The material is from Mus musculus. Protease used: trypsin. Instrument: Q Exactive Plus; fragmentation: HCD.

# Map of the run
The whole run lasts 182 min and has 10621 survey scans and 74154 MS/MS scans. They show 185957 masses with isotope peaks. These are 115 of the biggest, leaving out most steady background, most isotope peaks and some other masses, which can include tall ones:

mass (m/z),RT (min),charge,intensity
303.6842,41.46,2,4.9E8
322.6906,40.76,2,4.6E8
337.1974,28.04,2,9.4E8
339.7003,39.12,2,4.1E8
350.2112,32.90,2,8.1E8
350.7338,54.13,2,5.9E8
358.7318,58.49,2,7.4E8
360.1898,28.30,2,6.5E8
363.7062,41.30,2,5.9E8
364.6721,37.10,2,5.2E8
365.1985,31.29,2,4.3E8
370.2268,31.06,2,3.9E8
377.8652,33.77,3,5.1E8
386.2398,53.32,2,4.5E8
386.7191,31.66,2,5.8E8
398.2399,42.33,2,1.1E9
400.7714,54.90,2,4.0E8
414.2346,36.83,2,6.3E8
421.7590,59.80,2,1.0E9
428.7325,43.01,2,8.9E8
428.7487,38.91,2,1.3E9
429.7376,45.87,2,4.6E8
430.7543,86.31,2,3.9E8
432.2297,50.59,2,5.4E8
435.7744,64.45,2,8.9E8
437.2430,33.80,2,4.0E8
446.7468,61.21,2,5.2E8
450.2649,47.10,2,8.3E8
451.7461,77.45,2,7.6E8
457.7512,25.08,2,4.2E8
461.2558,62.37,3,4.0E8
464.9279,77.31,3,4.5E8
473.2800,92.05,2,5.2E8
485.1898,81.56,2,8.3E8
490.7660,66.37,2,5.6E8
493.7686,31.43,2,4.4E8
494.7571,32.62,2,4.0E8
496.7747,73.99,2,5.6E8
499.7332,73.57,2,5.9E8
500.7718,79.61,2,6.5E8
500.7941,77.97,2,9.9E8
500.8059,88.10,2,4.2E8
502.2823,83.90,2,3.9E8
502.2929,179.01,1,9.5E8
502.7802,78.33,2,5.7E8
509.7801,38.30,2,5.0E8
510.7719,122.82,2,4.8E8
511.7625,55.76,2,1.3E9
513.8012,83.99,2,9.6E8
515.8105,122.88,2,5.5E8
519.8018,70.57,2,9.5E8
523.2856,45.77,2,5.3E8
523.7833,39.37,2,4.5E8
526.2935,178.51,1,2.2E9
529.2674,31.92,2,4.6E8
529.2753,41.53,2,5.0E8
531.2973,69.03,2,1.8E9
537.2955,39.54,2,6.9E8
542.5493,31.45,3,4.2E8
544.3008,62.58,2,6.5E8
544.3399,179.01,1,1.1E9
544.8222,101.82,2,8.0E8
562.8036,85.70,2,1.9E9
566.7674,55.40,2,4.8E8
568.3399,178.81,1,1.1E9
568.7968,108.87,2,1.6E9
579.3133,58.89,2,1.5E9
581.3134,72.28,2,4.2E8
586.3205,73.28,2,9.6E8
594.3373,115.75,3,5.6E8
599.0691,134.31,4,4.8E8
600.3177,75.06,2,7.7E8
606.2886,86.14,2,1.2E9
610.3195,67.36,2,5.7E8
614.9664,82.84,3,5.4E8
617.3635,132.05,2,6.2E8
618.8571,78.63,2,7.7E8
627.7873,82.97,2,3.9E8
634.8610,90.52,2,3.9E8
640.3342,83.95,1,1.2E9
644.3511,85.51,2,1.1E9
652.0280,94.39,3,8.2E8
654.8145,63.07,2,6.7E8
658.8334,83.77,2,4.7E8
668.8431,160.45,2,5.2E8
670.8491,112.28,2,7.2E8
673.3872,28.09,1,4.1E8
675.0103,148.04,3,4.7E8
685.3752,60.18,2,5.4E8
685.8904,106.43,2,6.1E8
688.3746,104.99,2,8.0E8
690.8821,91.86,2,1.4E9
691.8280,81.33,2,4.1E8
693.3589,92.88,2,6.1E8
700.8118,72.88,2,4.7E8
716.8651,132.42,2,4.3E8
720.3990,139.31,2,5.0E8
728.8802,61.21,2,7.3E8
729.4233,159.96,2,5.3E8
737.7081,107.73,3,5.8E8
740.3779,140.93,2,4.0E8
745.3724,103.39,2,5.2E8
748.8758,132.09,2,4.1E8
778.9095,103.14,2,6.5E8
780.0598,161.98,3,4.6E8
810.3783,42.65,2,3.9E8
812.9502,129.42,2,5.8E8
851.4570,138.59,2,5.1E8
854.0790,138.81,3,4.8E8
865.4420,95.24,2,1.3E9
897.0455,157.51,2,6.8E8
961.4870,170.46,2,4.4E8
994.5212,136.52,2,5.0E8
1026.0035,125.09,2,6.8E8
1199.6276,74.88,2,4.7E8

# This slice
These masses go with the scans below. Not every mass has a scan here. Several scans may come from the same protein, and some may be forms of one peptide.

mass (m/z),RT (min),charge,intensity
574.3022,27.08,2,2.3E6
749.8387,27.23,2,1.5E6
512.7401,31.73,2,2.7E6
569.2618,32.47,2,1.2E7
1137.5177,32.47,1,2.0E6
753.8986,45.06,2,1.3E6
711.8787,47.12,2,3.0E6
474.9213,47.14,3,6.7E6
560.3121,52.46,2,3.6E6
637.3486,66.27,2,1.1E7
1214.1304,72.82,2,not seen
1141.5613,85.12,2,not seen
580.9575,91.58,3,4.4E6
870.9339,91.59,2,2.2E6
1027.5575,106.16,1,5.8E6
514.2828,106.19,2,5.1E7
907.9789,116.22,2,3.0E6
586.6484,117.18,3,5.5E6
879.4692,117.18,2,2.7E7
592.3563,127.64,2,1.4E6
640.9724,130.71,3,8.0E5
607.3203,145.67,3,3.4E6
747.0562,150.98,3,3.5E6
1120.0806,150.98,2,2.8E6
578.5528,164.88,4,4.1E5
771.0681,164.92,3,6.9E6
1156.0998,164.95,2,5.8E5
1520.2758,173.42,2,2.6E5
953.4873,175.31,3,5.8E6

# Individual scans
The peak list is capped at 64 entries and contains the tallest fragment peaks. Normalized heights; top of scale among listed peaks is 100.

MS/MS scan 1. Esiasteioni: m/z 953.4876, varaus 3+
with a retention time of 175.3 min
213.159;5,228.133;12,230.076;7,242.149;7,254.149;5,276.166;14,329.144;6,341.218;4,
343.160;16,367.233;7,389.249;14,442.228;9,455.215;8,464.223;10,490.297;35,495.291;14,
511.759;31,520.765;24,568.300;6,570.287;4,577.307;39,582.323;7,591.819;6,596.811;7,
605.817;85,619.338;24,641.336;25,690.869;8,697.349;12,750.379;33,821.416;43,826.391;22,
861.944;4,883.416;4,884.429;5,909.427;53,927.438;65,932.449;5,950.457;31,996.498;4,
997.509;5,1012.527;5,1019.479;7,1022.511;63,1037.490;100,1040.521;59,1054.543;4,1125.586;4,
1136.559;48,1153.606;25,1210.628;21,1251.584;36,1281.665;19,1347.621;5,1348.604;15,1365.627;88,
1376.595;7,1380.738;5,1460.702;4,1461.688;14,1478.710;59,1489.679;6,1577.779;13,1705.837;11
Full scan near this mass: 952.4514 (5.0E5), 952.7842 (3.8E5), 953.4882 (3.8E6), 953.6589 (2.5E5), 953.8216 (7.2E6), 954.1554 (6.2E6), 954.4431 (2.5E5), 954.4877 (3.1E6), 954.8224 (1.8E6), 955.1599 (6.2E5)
Call: no reliable match

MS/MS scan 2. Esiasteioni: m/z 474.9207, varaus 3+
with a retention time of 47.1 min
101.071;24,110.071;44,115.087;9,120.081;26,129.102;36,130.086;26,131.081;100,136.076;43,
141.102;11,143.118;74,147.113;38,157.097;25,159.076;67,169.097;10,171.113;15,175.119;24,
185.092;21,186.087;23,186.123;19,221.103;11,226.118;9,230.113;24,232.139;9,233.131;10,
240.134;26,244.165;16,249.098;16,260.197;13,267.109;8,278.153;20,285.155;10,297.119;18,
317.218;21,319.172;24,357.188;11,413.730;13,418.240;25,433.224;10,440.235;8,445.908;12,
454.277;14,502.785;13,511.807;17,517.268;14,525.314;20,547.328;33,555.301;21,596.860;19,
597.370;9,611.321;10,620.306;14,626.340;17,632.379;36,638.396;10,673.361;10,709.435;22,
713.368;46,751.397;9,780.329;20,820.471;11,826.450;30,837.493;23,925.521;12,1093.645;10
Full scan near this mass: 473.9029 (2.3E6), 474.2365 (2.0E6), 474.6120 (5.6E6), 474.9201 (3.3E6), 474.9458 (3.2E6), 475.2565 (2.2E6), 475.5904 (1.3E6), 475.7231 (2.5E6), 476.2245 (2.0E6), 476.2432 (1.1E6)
Call: SPQGQVLSAHVSGR
Reliability: almost certain, 99%
Assignments:
175.12,y1
232.14,y2
319.17,y3
418.24,y4
555.30,y5
278.15,y5(2+)
626.34,y6
713.37,y7
357.19,y7(2+)
826.45,y8
413.73,y8(2+)
925.52,y9
445.91,y13(3+)
185.09,b2
611.32,y12-NH3(2+)
157.10,a2
285.16,a3
101.07,immonium Q
110.07,immonium H

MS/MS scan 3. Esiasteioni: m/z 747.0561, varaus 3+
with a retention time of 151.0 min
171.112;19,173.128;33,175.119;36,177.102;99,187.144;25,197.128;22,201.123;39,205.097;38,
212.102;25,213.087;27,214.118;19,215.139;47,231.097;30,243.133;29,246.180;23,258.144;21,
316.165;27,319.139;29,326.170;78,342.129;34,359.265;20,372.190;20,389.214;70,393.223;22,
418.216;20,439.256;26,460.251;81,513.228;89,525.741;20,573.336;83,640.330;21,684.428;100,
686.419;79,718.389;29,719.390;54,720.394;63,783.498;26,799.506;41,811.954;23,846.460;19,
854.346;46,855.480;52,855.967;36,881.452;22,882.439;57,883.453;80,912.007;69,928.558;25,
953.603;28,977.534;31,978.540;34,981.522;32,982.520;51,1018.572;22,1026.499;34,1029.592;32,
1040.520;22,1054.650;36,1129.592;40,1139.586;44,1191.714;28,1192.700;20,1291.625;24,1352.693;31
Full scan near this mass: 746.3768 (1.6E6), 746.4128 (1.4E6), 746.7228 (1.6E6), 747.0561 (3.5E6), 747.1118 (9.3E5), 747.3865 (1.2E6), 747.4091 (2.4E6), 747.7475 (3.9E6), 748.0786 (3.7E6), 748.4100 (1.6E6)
Call: LEPNSVDPEN(+0.98)ITEILIANQK via the M+1 peak
Reliability: more likely than not, 75%
Alternatives: LEPN(+0.98)SVDPENITEILIANQK via the M+1 peak - less likely, 10%; LEPNSVDPENITEILIANQK via the M+2 peak - less likely, 5%
The 1 Da shift has two readings: isotope or deamidation.
Assignments, assuming the first:
389.21,y3
460.25,y4
573.34,y5
686.42,y6
799.51,y7
1029.59,y9
243.13,b2
640.33,b6
258.14,y2-NH3
372.19,y3-NH3
215.14,a2
342.13,int DPE
513.23,int PNSVD

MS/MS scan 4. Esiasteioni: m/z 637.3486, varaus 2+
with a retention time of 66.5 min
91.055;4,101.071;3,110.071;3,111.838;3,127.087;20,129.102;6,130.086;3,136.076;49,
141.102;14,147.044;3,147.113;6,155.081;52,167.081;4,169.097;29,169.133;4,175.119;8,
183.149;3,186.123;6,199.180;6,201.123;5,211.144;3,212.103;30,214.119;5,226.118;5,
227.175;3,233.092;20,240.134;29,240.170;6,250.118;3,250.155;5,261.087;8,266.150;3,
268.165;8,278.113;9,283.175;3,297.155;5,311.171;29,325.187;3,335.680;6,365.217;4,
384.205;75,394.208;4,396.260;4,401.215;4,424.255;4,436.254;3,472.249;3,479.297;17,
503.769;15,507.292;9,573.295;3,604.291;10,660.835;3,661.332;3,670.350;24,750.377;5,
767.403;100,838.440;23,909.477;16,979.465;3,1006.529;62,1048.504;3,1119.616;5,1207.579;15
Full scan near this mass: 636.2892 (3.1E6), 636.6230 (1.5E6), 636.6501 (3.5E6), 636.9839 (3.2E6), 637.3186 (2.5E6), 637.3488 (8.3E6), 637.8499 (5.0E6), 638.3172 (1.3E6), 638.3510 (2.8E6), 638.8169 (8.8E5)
Call: GPLPAAPPTAPER
Reliability: almost certain, 99%
Assignments:
175.12,y1
401.22,y3
472.25,y4
573.30,y5
670.35,y6
335.68,y6(2+)
767.40,y7
384.21,y7(2+)
838.44,y8
909.48,y9
1006.53,y10
503.77,y10(2+)
1119.62,y11
155.08,b2
268.17,b3
365.22,b4
436.25,b5
507.29,b6
750.38,y7-NH3
250.16,b3-H2O
127.09,a2
240.17,a3
479.30,a6
141.10,int PA-CO
169.10,int PA
183.15,int PL-CO
211.14,int PL
240.13,int PAA
266.15,int APP

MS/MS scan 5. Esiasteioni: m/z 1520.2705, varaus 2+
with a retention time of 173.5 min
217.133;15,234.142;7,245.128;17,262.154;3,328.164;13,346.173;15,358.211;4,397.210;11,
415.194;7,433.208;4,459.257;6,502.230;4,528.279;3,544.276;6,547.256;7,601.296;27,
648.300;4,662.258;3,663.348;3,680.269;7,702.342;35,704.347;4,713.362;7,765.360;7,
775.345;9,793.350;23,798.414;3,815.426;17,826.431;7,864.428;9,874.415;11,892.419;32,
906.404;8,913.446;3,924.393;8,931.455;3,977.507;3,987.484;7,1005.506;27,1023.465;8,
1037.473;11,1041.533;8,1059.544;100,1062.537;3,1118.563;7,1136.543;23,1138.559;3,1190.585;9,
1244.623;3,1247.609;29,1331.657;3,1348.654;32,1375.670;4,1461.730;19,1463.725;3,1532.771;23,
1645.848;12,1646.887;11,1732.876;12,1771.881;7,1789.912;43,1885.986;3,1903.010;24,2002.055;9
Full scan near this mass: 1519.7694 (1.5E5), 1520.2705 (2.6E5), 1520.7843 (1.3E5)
Call: IMPFTSSC(+57.02)LVIGSLALTGMPFLTGFYSK via the M+1 peak
Reliability: almost certain, 99%
Assignments:
234.14,y2
397.21,y3
544.28,y4
601.30,y5
702.34,y6
815.43,y7
1059.54,y9
1190.59,y10
1247.61,y11
1348.65,y12
1461.73,y13
1532.77,y14
1645.85,y15
1732.88,y16
1789.91,y17
1903.01,y18
2002.06,y19
245.13,b2
924.39,b8
1037.47,b9
1136.54,b10
1041.53,y9-H2O
1771.88,y17-H2O
1885.99,y18-NH3
1375.67,b13-H2O
217.13,a2
328.16,int PFT-H2O
346.17,int PFT
358.21,int PFL
433.21,int PFTS
459.26,int PFLT
663.35,int PFLTGF
680.27,int PFTSSC(+57.02)

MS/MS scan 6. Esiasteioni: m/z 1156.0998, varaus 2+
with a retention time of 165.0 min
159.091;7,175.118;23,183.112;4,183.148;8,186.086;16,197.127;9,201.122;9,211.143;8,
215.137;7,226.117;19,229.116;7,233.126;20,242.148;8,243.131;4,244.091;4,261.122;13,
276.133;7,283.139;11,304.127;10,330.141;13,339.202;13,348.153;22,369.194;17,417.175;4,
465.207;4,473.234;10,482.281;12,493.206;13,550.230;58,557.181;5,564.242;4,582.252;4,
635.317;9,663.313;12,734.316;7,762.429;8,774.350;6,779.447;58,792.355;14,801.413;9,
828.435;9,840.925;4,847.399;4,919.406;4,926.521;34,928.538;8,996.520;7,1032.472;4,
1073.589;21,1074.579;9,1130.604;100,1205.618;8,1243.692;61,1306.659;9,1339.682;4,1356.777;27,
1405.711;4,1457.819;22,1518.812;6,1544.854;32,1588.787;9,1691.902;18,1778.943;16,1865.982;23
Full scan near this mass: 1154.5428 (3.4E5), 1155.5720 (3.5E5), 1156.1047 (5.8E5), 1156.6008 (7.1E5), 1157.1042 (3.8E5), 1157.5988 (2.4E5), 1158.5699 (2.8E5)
Call: ANPYSSFSTLLGFFPSIIH(+57.02)R
Reliability: highly likely, 90%
Assignments:
175.12,y1
369.19,y2
482.28,y3
779.45,y6
926.52,y7
1073.59,y8
1130.60,y9
1243.69,y10
1356.78,y11
1457.82,y12
1544.85,y13
1691.90,y14
1778.94,y15
1865.98,y16
186.09,b2
283.14,b3
762.43,y6-NH3
183.11,int SI-H2O
197.13,int TL-H2O
201.12,int SI
215.14,int TL
233.13,int PY-CO
261.12,int PY
330.14,int PYS-H2O
348.15,int PYS
582.25,int PYSSF

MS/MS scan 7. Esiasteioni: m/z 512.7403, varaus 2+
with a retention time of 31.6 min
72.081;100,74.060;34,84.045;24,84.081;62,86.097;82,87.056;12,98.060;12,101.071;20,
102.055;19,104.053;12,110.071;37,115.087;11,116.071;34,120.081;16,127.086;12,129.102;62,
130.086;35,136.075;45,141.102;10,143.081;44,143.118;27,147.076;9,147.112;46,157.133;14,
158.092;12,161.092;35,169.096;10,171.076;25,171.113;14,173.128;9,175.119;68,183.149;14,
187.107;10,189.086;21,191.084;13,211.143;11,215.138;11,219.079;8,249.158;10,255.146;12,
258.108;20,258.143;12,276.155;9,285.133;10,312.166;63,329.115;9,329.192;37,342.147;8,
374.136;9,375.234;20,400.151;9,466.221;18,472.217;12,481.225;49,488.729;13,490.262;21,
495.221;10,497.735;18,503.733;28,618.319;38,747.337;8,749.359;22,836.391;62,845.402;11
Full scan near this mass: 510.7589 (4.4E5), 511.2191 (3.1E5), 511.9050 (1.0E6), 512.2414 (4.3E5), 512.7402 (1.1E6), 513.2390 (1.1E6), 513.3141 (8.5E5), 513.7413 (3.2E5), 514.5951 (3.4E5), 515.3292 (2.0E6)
Call: STSMQDTVR
Reliability: almost certain, 99%
Assignments:
175.12,y1
375.23,y3
490.26,y4
618.32,y5
749.36,y6
836.39,y7
189.09,b2
158.09,y1-NH3
171.08,b2-H2O
258.11,b3-H2O
161.09,a2
503.73,prec-H2O(2+)
72.08,immonium V
74.06,immonium T
84.05,immonium Q-NH3
101.07,immonium Q
104.05,immonium M

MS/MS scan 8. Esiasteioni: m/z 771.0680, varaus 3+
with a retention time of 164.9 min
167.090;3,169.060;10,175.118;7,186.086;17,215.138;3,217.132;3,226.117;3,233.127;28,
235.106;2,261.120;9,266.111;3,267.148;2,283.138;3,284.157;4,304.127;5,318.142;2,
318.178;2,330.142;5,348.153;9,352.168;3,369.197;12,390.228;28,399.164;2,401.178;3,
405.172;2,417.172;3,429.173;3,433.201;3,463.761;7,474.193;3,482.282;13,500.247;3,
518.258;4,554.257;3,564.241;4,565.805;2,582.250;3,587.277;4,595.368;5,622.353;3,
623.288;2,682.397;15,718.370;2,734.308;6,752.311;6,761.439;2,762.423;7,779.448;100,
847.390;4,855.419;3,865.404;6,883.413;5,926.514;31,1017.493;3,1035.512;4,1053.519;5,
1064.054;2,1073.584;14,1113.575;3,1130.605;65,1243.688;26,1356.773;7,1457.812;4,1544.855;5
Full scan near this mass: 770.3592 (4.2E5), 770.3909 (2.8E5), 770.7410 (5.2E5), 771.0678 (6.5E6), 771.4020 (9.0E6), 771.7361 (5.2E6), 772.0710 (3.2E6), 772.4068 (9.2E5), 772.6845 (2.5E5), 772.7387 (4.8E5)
Same neutral mass as scan 6, in a different charge state and at about the same time. Recurring here: scan 6's y6, y7, y8, y9, y10, y11, y12 and y13.
Call: ANPYSSFSTLLGFFPSIIH(+57.02)R
Reliability: highly likely, 90%
Assignments:
175.12,y1
369.20,y2
482.28,y3
595.37,y4
682.40,y5
779.45,y6
390.23,y6(2+)
926.51,y7
463.76,y7(2+)
1073.58,y8
1130.61,y9
565.81,y9(2+)
1243.69,y10
622.35,y10(2+)
1356.77,y11
1457.81,y12
1544.86,y13
186.09,b2
283.14,b3
352.17,y2-NH3
761.44,y6-H2O
762.42,y6-NH3
1113.58,y9-NH3
169.06,b2-NH3
266.11,b3-NH3
429.17,b4-NH3
215.14,int TL
233.13,int PY-CO
235.11,int SF
261.12,int PY
318.18,int LGF
330.14,int PYS-H2O
348.15,int PYS
582.25,int PYSSF

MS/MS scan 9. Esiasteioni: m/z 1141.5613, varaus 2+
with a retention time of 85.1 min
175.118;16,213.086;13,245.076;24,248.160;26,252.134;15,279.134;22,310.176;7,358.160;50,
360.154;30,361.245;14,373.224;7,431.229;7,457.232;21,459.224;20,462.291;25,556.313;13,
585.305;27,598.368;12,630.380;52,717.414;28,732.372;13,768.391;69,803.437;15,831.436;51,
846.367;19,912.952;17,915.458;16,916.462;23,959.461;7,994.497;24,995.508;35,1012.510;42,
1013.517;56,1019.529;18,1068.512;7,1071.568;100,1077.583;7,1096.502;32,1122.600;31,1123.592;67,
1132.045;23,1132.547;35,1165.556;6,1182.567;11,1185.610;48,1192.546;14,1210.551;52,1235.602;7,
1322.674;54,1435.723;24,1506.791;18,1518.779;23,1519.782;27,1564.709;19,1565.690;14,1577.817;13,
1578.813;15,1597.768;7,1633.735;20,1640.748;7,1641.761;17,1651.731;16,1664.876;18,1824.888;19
Call: EDLVC(+57.02)SAALHNPQESPATLTK via the M+1 peak
Reliability: almost certain, 99%
Assignments:
248.16,y2
361.25,y3
462.29,y4
630.38,y6
717.41,y7
1071.57,y10
1185.61,y11
1322.67,y12
1506.79,y14
1577.82,y15
1664.88,y16
1824.89,y17
912.95,y17(2+)
245.08,b2
358.16,b3
457.23,b4
846.37,b8
959.46,b9
1096.50,b10
1210.55,b11
1564.71,b14
1651.73,b15
1192.55,b11-H2O
1633.74,b15-H2O
1068.51,a10
1132.05,prec-H2O(2+)
1132.55,prec-NH3(2+)
1578.81,y15+i

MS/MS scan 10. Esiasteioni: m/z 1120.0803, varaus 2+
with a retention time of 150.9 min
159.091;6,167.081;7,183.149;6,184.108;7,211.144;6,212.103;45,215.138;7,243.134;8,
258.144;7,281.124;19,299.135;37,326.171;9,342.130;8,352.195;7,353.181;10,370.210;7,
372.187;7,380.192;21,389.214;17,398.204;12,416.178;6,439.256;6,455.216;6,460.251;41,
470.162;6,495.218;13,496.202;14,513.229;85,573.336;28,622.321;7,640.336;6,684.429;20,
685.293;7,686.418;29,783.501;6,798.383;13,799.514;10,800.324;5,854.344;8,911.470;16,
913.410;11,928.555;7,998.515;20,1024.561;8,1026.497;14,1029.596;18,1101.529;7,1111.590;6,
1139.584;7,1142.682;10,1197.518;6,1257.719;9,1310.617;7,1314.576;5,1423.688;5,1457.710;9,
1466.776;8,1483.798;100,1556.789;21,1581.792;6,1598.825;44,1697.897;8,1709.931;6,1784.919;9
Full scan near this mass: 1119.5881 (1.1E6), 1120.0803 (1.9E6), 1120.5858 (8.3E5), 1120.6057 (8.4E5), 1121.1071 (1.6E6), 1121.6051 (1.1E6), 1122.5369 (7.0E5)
Call: LEPNSVDPEN(+0.98)ITEILIANQK via the M+1 peak
Reliability: highly likely, 90%
Assignments:
389.21,y3
460.25,y4
573.34,y5
686.42,y6
799.51,y7
928.56,y8
1029.60,y9
1142.68,y10
1257.72,y11
1483.80,y13
1598.83,y14
1697.90,y15
1784.92,y16
998.52,y18(2+)
243.13,b2
640.34,b6
1310.62,b12
258.14,y2-NH3
372.19,y3-NH3
1466.78,y13-NH3
1581.79,y14-NH3
622.32,b6-H2O
215.14,a2
184.11,int PN-CO
212.10,int PN
281.12,int PNS-H2O
299.14,int PNS
342.13,int DPE
398.20,int PNSV
416.18,int NSVD
455.22,int PEN(+0.98)I
513.23,int PNSVD

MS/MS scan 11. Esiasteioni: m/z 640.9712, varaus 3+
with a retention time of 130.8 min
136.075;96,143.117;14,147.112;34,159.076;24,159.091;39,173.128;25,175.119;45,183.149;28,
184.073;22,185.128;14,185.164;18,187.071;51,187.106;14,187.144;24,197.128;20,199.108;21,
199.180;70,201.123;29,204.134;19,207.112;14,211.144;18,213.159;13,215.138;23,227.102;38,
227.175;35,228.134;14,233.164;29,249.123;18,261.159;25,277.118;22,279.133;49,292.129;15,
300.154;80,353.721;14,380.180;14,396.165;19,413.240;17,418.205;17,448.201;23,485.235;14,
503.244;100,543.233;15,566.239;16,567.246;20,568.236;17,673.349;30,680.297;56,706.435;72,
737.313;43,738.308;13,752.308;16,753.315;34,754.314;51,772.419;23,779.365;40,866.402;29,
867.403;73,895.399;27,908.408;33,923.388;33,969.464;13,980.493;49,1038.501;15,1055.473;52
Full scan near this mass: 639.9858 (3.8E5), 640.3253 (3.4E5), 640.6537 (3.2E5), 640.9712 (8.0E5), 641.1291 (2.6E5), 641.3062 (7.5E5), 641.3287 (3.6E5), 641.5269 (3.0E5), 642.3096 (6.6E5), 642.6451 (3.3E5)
Call: (-17.03)-QFHFHGWPEVGIPSDGK
Reliability: almost certain, 99%
Assignments:
147.11,y1
204.13,y2
503.24,y5
673.35,y7
772.42,y8
396.17,b3
543.23,b4
680.30,b5
737.31,b6
923.39,b7
187.11,y2-NH3
485.24,y5-H2O
300.15,y6-NH3(2+)
980.49,y10-H2O
566.24,b9-H2O(2+)
895.40,a7
159.09,immonium W

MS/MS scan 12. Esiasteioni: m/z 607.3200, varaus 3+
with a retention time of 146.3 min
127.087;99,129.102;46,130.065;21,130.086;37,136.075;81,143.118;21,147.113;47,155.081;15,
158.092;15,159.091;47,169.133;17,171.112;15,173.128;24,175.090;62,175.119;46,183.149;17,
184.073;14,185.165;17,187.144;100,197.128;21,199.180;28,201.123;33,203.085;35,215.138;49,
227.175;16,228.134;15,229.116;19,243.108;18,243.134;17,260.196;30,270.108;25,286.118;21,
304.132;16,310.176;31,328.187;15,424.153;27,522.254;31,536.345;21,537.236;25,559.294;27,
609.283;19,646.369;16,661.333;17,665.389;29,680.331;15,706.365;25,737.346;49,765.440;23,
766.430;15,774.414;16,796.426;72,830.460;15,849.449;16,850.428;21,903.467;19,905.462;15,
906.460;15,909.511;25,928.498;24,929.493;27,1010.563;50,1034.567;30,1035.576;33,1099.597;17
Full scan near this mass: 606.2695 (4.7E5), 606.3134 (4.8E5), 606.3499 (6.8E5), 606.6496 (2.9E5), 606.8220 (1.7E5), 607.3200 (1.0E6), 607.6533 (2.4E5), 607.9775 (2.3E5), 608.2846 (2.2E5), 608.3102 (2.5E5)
Call: NAGALTTLLDLGASPDYK
Reliability: highly likely, 90%
Assignments:
147.11,y1
310.18,y2
522.25,y4
609.28,y5
680.33,y6
737.35,y7
850.43,y8
243.11,b3
129.10,y1-H2O
130.09,y1-NH3
158.09,a2
136.08,immonium Y

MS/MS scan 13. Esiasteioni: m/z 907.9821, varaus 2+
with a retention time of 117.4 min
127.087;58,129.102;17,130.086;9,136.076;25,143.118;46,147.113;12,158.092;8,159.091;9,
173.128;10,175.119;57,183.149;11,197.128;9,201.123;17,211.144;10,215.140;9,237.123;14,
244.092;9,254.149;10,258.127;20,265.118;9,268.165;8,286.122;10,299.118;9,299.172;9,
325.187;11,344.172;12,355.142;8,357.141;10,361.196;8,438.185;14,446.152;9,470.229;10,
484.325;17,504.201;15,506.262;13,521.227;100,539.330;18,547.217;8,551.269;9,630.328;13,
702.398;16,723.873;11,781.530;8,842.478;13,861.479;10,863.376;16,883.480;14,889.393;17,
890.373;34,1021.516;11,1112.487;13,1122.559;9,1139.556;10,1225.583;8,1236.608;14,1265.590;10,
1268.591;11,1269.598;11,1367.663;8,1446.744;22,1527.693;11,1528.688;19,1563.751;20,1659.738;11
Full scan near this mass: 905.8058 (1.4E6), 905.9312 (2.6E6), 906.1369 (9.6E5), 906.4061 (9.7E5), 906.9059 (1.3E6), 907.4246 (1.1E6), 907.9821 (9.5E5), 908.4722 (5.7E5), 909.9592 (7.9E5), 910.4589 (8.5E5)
Call: (+57.02)-IPTPLNTSGVQVIC(+57.02)MK
Reliability: more likely than not, 70%
Assignments:
147.11,y1
438.19,y3
551.27,y4
1021.52,y9
1122.56,y10
1236.61,y11
1446.74,y13
723.87,y13(2+)
268.17,b2
129.10,y1-H2O
130.09,y1-NH3
143.12,a1

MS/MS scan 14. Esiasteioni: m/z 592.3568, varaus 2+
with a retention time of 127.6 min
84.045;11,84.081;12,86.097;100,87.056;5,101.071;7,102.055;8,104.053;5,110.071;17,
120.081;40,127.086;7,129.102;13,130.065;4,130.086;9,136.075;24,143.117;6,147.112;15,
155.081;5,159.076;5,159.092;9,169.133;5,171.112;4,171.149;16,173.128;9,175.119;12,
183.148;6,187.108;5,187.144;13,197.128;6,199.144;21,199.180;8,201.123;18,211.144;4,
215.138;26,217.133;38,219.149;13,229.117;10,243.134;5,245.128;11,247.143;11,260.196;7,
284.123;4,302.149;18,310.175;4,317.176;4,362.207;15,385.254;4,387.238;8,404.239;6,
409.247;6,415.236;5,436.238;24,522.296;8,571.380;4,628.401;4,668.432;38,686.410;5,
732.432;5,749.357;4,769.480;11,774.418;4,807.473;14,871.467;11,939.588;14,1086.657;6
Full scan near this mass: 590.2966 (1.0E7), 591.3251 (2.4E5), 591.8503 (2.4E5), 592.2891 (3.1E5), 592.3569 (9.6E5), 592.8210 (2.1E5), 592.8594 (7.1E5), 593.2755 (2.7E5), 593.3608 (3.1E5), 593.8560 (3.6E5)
Call: PFGLTPPTILK
Reliability: almost certain, 99%
Assignments:
147.11,y1
260.20,y2
571.38,y5
668.43,y6
769.48,y7
939.59,y9
1086.66,y10
245.13,b2
302.15,b3
415.24,b4
129.10,y1-H2O
130.09,y1-NH3
217.13,a2
387.24,a4
143.12,int GL-CO
171.11,int GL
187.14,int LT-CO
197.13,int LT-H2O
215.14,int LT
84.08,immonium K-NH3
86.10,immonium L/I
120.08,immonium F

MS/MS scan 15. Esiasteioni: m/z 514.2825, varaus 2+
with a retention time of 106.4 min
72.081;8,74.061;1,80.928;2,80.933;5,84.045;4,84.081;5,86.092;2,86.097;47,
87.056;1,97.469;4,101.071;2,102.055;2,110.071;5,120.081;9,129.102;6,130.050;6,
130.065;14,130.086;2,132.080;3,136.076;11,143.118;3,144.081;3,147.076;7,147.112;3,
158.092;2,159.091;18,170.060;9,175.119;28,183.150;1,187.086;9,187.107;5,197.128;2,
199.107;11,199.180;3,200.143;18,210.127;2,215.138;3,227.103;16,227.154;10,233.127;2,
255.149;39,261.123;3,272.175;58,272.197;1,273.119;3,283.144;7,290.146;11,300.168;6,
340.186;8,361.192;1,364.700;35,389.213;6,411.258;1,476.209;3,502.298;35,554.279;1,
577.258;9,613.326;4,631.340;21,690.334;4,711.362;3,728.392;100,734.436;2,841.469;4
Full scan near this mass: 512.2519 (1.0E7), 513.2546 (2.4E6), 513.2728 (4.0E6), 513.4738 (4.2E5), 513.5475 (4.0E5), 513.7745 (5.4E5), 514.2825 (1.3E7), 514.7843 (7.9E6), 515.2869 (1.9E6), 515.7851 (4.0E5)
Call: WLPELVDR
Reliability: almost certain, 99%
Assignments:
175.12,y1
290.15,y2
389.21,y3
502.30,y4
631.34,y5
728.39,y6
364.70,y6(2+)
841.47,y7
300.17,b2
158.09,y1-NH3
273.12,y2-NH3
613.33,y5-H2O
711.36,y6-NH3
272.18,a2
199.11,int PE-CO
227.10,int PE
340.19,int LPE
554.28,int PELVD
72.08,immonium V
84.05,immonium E-H2O
86.10,immonium L/I
102.06,immonium E
159.09,immonium W

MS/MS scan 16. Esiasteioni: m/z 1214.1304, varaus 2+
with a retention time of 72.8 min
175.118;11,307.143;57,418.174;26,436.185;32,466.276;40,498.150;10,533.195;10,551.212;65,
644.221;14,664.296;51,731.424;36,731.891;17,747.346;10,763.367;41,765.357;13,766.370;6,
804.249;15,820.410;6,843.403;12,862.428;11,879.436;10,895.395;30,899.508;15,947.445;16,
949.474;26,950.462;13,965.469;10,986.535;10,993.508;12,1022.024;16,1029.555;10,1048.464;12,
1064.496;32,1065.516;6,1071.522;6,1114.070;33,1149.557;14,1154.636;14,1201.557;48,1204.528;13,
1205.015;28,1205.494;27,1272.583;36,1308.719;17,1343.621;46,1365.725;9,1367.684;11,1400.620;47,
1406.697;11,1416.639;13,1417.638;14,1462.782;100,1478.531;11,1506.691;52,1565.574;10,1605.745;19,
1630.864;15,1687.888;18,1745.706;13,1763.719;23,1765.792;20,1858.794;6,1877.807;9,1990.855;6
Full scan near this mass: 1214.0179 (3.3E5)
Call: ISPSGPGGSGPAPGPGPASPAPPAPPPR
Reliability: almost certain, 99%
Assignments:
175.12,y1
466.28,y4
731.42,y7
899.51,y9
986.54,y10
1154.64,y12
1308.72,y14
1365.73,y15
1462.78,y16
731.89,y16(2+)
1630.86,y18
1687.89,y19
993.51,y23(2+)
1022.02,y24(2+)
1114.07,y26(2+)
965.47,b12
947.45,b12-H2O

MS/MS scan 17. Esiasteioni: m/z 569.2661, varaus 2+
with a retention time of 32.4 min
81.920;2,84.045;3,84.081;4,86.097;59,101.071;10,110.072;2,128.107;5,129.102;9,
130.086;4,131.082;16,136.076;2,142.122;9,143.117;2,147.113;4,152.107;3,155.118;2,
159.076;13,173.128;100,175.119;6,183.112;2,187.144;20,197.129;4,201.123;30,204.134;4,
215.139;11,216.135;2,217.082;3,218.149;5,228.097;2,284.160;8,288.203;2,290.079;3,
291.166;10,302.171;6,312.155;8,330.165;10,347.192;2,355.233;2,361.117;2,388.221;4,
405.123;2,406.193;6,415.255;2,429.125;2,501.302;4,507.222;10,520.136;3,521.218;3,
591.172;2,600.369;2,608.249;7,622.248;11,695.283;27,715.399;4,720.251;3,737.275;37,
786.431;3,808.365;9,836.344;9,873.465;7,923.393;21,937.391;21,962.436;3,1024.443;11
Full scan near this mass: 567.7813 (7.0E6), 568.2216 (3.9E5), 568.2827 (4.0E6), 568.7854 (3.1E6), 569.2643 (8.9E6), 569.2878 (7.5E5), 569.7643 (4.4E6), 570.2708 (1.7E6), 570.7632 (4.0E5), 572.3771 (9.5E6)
Call: ITN(+0.98)ISSDDSGK
Reliability: almost certain, 99%
Assignments:
147.11,y1
204.13,y2
291.17,y3
406.19,y4
521.22,y5
608.25,y6
695.28,y7
808.37,y8
923.39,y9
1024.44,y10
215.14,b2
330.17,b3
129.10,y1-H2O
130.09,y1-NH3
197.13,b2-H2O
312.16,b3-H2O
187.14,a2
302.17,a3
405.12,int SSDD
84.08,immonium K-NH3
86.10,immonium L/I

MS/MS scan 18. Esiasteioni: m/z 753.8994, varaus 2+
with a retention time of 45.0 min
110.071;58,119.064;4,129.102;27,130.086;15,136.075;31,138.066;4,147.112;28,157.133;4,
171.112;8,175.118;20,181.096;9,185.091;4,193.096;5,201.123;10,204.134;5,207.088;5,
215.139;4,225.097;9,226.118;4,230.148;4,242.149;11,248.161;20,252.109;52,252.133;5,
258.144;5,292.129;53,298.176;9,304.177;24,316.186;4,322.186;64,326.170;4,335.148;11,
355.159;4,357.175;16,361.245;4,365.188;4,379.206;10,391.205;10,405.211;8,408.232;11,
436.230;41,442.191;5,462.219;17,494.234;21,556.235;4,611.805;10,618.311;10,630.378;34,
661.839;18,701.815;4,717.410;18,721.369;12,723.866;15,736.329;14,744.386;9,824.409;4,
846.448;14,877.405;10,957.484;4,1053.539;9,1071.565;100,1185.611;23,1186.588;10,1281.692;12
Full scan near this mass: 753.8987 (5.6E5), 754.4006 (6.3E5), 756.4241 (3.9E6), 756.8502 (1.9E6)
Call: ALHNPQESPATLTK
Reliability: almost certain, 99%
Assignments:
147.11,y1
248.16,y2
361.25,y3
630.38,y6
717.41,y7
846.45,y8
1071.57,y10
1185.61,y11
661.84,y12(2+)
322.19,b3
436.23,b4
877.41,b8
129.10,y1-H2O
130.09,y1-NH3
230.15,y2-H2O
957.48,y9-NH3
1053.54,y10-H2O
304.18,b3-H2O
157.13,a2
408.23,a4
185.09,int SP
215.14,int TL
226.12,int PQ
252.11,int HN
298.18,int TLT-H2O
316.19,int TLT
355.16,int PQE
357.18,int SPAT
442.19,int PQES
110.07,immonium H

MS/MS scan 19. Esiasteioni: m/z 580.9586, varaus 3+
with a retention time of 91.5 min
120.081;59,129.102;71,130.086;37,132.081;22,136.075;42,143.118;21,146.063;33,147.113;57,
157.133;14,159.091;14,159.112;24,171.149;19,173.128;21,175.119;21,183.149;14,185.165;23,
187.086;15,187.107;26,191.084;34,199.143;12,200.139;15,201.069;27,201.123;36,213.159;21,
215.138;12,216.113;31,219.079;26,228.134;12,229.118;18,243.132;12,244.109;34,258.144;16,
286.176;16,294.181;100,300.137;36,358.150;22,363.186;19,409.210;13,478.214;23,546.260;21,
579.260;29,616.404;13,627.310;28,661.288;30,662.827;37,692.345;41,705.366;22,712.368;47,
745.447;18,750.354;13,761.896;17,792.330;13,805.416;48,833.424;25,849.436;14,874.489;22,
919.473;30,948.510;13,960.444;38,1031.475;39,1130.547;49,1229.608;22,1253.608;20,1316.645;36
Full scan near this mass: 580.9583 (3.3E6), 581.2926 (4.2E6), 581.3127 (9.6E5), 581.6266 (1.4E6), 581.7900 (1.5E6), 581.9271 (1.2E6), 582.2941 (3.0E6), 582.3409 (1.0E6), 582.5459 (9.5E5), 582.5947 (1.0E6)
Call: MSVVAPVREEYADFK
Reliability: almost certain, 99%
Assignments:
147.11,y1
294.18,y2
409.21,y3
1253.61,y10
627.31,y10(2+)
662.83,y11(2+)
712.37,y12(2+)
761.90,y13(2+)
805.42,y14(2+)
219.08,b2
129.10,y1-H2O
130.09,y1-NH3
201.07,b2-H2O
300.14,b3-H2O
191.08,a2
286.18,int SVV
120.08,immonium F
136.08,immonium Y

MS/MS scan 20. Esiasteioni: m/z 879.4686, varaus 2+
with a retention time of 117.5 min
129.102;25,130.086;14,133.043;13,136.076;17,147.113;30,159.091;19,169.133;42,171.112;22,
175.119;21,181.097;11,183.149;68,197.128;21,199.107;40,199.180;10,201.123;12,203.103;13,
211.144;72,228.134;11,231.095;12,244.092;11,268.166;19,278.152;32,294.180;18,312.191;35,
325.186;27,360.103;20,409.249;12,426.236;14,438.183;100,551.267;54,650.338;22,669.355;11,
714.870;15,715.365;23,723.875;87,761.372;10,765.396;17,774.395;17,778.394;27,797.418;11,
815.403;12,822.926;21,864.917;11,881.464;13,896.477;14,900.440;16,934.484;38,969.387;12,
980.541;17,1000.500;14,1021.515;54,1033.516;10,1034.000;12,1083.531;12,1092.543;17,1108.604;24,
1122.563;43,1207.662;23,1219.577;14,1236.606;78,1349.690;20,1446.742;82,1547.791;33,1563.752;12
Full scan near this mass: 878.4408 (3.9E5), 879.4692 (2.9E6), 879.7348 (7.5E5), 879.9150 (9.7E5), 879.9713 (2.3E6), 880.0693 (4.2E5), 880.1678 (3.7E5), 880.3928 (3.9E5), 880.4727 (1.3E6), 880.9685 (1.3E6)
Call: IPTPLNTSGVQVIC(+57.02)MK
Reliability: almost certain, 99%
Assignments:
147.11,y1
278.15,y2
438.18,y3
551.27,y4
650.34,y5
778.39,y6
934.48,y8
1021.52,y9
1122.56,y10
1236.61,y11
1349.69,y12
1446.74,y13
723.88,y13(2+)
1547.79,y14
774.40,y14(2+)
822.93,y15(2+)
211.14,b2
312.19,b3
881.46,b9
980.54,b10
1108.60,b11
1207.66,b12
129.10,y1-H2O
130.09,y1-NH3
761.37,y6-NH3
1219.58,y11-NH3
714.87,y13-H2O(2+)
715.37,y13-NH3(2+)
765.40,y14-H2O(2+)
294.18,b3-H2O
183.15,a2
171.11,int PT-CO
181.10,int PT-H2O
199.11,int PT
228.13,int LN
325.19,int PLN
426.24,int TPLN
133.04,immonium C(cam)

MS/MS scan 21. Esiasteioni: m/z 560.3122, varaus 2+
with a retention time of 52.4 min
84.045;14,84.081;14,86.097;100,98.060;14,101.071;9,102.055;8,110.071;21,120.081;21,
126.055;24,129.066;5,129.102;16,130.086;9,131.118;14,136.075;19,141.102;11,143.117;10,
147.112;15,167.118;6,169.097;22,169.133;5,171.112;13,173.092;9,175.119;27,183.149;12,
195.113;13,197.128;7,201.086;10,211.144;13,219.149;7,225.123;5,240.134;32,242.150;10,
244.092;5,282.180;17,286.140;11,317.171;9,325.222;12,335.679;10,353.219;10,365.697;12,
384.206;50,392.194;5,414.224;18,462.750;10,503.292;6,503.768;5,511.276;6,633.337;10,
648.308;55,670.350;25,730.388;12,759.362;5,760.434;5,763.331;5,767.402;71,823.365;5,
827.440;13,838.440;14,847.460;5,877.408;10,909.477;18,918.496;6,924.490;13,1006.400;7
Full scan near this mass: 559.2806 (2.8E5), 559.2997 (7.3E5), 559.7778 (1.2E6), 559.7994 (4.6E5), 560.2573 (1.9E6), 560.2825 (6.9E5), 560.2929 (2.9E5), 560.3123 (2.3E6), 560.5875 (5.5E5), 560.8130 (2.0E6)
Relative to scan 4, the neutral mass is about 154.07 Da lighter. Recurring here: that scan's y1, y6, y6(2+), y7, y7(2+), y8, y9 and y10(2+). Shifted by that mass: scan 4's b4 to 211.14 (b2 here), b5 to 282.18 (b3 here), b6 to 353.22 (b4 here).
Call: LPAAPPTAPER
Reliability: almost certain, 99%
Assignments:
175.12,y1
670.35,y6
335.68,y6(2+)
767.40,y7
384.21,y7(2+)
838.44,y8
909.48,y9
503.77,y10(2+)
211.14,b2
282.18,b3
353.22,b4
183.15,a2
325.22,a4
240.13,int PAA
84.05,immonium E-H2O
86.10,immonium L/I
102.06,immonium E

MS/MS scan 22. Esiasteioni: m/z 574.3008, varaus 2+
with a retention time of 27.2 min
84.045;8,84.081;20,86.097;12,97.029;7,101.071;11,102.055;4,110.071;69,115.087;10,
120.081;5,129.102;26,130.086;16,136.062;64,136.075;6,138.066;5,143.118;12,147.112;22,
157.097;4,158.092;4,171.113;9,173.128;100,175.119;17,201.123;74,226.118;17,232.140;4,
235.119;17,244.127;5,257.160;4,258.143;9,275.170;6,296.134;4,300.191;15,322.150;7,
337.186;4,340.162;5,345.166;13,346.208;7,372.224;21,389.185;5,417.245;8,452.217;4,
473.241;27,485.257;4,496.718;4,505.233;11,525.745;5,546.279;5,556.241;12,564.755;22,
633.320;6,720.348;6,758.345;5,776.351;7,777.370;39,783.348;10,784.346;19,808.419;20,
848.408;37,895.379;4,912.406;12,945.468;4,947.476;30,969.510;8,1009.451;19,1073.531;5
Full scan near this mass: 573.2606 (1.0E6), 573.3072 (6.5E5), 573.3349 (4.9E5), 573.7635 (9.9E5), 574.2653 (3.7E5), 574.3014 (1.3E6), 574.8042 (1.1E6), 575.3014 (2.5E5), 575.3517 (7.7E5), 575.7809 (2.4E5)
Call: TVVAGSSEAAQK
Reliability: almost certain, 99%
Assignments:
147.11,y1
275.17,y2
346.21,y3
417.25,y4
633.32,y6
720.35,y7
777.37,y8
389.19,y8(2+)
848.41,y9
947.48,y10
201.12,b2
300.19,b3
129.10,y1-H2O
130.09,y1-NH3
257.16,y2-H2O
258.14,y2-NH3
173.13,a2
84.05,immonium E-H2O
84.08,immonium K-NH3
101.07,immonium Q
102.06,immonium E

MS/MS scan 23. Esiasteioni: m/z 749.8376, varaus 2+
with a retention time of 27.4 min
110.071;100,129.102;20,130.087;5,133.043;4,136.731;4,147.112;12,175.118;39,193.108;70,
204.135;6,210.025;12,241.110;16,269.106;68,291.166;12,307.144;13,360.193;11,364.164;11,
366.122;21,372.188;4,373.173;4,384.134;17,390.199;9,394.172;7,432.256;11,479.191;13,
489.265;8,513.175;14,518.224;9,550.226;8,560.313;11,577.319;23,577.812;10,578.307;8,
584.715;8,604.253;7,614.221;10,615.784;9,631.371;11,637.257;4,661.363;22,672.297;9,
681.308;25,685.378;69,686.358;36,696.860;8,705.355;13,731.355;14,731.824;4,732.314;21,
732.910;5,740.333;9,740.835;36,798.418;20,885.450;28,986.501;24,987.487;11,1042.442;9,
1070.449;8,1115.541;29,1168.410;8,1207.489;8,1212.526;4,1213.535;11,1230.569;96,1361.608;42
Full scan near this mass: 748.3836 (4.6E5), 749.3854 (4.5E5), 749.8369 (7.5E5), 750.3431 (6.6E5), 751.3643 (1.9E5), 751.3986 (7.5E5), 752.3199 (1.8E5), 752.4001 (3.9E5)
Call: HMN(+0.98)ETSHTQGSLR
Reliability: almost certain, 99%
Assignments:
175.12,y1
432.26,y4
560.31,y5
661.36,y6
798.42,y7
885.45,y8
986.50,y9
1115.54,y10
1230.57,y11
615.78,y11(2+)
1361.61,y12
681.31,y12(2+)
269.11,b2
384.13,b3
513.18,b4
614.22,b5
1213.54,y11-NH3
672.30,y12-H2O(2+)
366.12,b3-H2O
241.11,a2
740.84,prec-H2O(2+)
110.07,immonium H

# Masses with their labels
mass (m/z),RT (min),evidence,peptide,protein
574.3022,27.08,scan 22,TVVAGSSEAAQK,Ddah2
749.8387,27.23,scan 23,HMN(+0.98)ETSHTQGSLR,Ntrk2
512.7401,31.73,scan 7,STSMQDTVR,Shank3
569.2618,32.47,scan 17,ITN(+0.98)ISSDDSGK,Ntrk2
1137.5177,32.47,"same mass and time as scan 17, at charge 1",ITN(+0.98)ISSDDSGK,Ntrk2
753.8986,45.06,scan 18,ALHNPQESPATLTK,Rtn4
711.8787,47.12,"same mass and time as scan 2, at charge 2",SPQGQVLSAHVSGR,Ap2m1
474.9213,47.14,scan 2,SPQGQVLSAHVSGR,Ap2m1
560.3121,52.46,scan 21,LPAAPPTAPER,Rtn4
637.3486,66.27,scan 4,GPLPAAPPTAPER,Rtn4
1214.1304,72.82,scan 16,ISPSGPGGSGPAPGPGPASPAPPAPPPR,Shank3
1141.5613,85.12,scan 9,EDLVC(+57.02)SAALHNPQESPATLTK via the M+1 peak,Rtn4
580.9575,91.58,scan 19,MSVVAPVREEYADFK,Rtn4
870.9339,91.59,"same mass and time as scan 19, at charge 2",MSVVAPVREEYADFK,Rtn4
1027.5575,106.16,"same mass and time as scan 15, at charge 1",WLPELVDR,Aldh6a1
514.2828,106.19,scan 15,WLPELVDR,Aldh6a1
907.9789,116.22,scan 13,(+57.02)-IPTPLNTSGVQVIC(+57.02)MK (uncertain),"Ap2m1, if the peptide is right"
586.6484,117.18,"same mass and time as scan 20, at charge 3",IPTPLNTSGVQVIC(+57.02)MK,Ap2m1
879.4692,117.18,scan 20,IPTPLNTSGVQVIC(+57.02)MK,Ap2m1
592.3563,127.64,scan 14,PFGLTPPTILK,Shank3
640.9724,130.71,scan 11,(-17.03)-QFHFHGWPEVGIPSDGK,Ptpra
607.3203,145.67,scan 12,NAGALTTLLDLGASPDYK,Shank3
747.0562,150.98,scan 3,LEPNSVDPEN(+0.98)ITEILIANQK via the M+1 peak (uncertain),Ntrk2
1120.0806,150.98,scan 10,LEPNSVDPEN(+0.98)ITEILIANQK via the M+1 peak,Ntrk2
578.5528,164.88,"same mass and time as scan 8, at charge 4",ANPYSSFSTLLGFFPSIIH(+57.02)R,Mtnd5
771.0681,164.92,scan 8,ANPYSSFSTLLGFFPSIIH(+57.02)R,Mtnd5
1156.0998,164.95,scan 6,ANPYSSFSTLLGFFPSIIH(+57.02)R,Mtnd5
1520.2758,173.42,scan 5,IMPFTSSC(+57.02)LVIGSLALTGMPFLTGFYSK via the M+1 peak,Mtnd5
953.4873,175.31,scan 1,no label,-

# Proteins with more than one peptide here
- Scans 2 and 20: 2 peptides of AP-2 complex subunit mu (Ap2m1, P84091). These scans cover residues 186-199 and 324-339 of its 435 residues. Scan 13 may belong here too.
- Scans 3, 10, 17 and 23: 3 peptides of BDNF/NT-3 growth factors receptor (Ntrk2, P15209). These scans cover residues 58-77 and 239-262 of its 821 residues.
- Scans 4, 9, 18, 19 and 21: 5 peptides of Reticulon-4 (Rtn4, Q99P72). These scans cover residues 90-102, 315-335 and 357-371 of its 1162 residues.
- Scans 5, 6 and 8: 2 peptides of NADH-ubiquinone oxidoreductase chain 5 (Mtnd5, P03921). These scans cover residues 365-392 and 516-535 of its 607 residues.
- Scans 7, 12, 14 and 16: 4 peptides of SH3 and multiple ankyrin repeat domains protein 3 (Shank3, Q4ACU6). These scans cover residues 195-212, 433-460, 799-807 and 1600-1610 of its 1730 residues.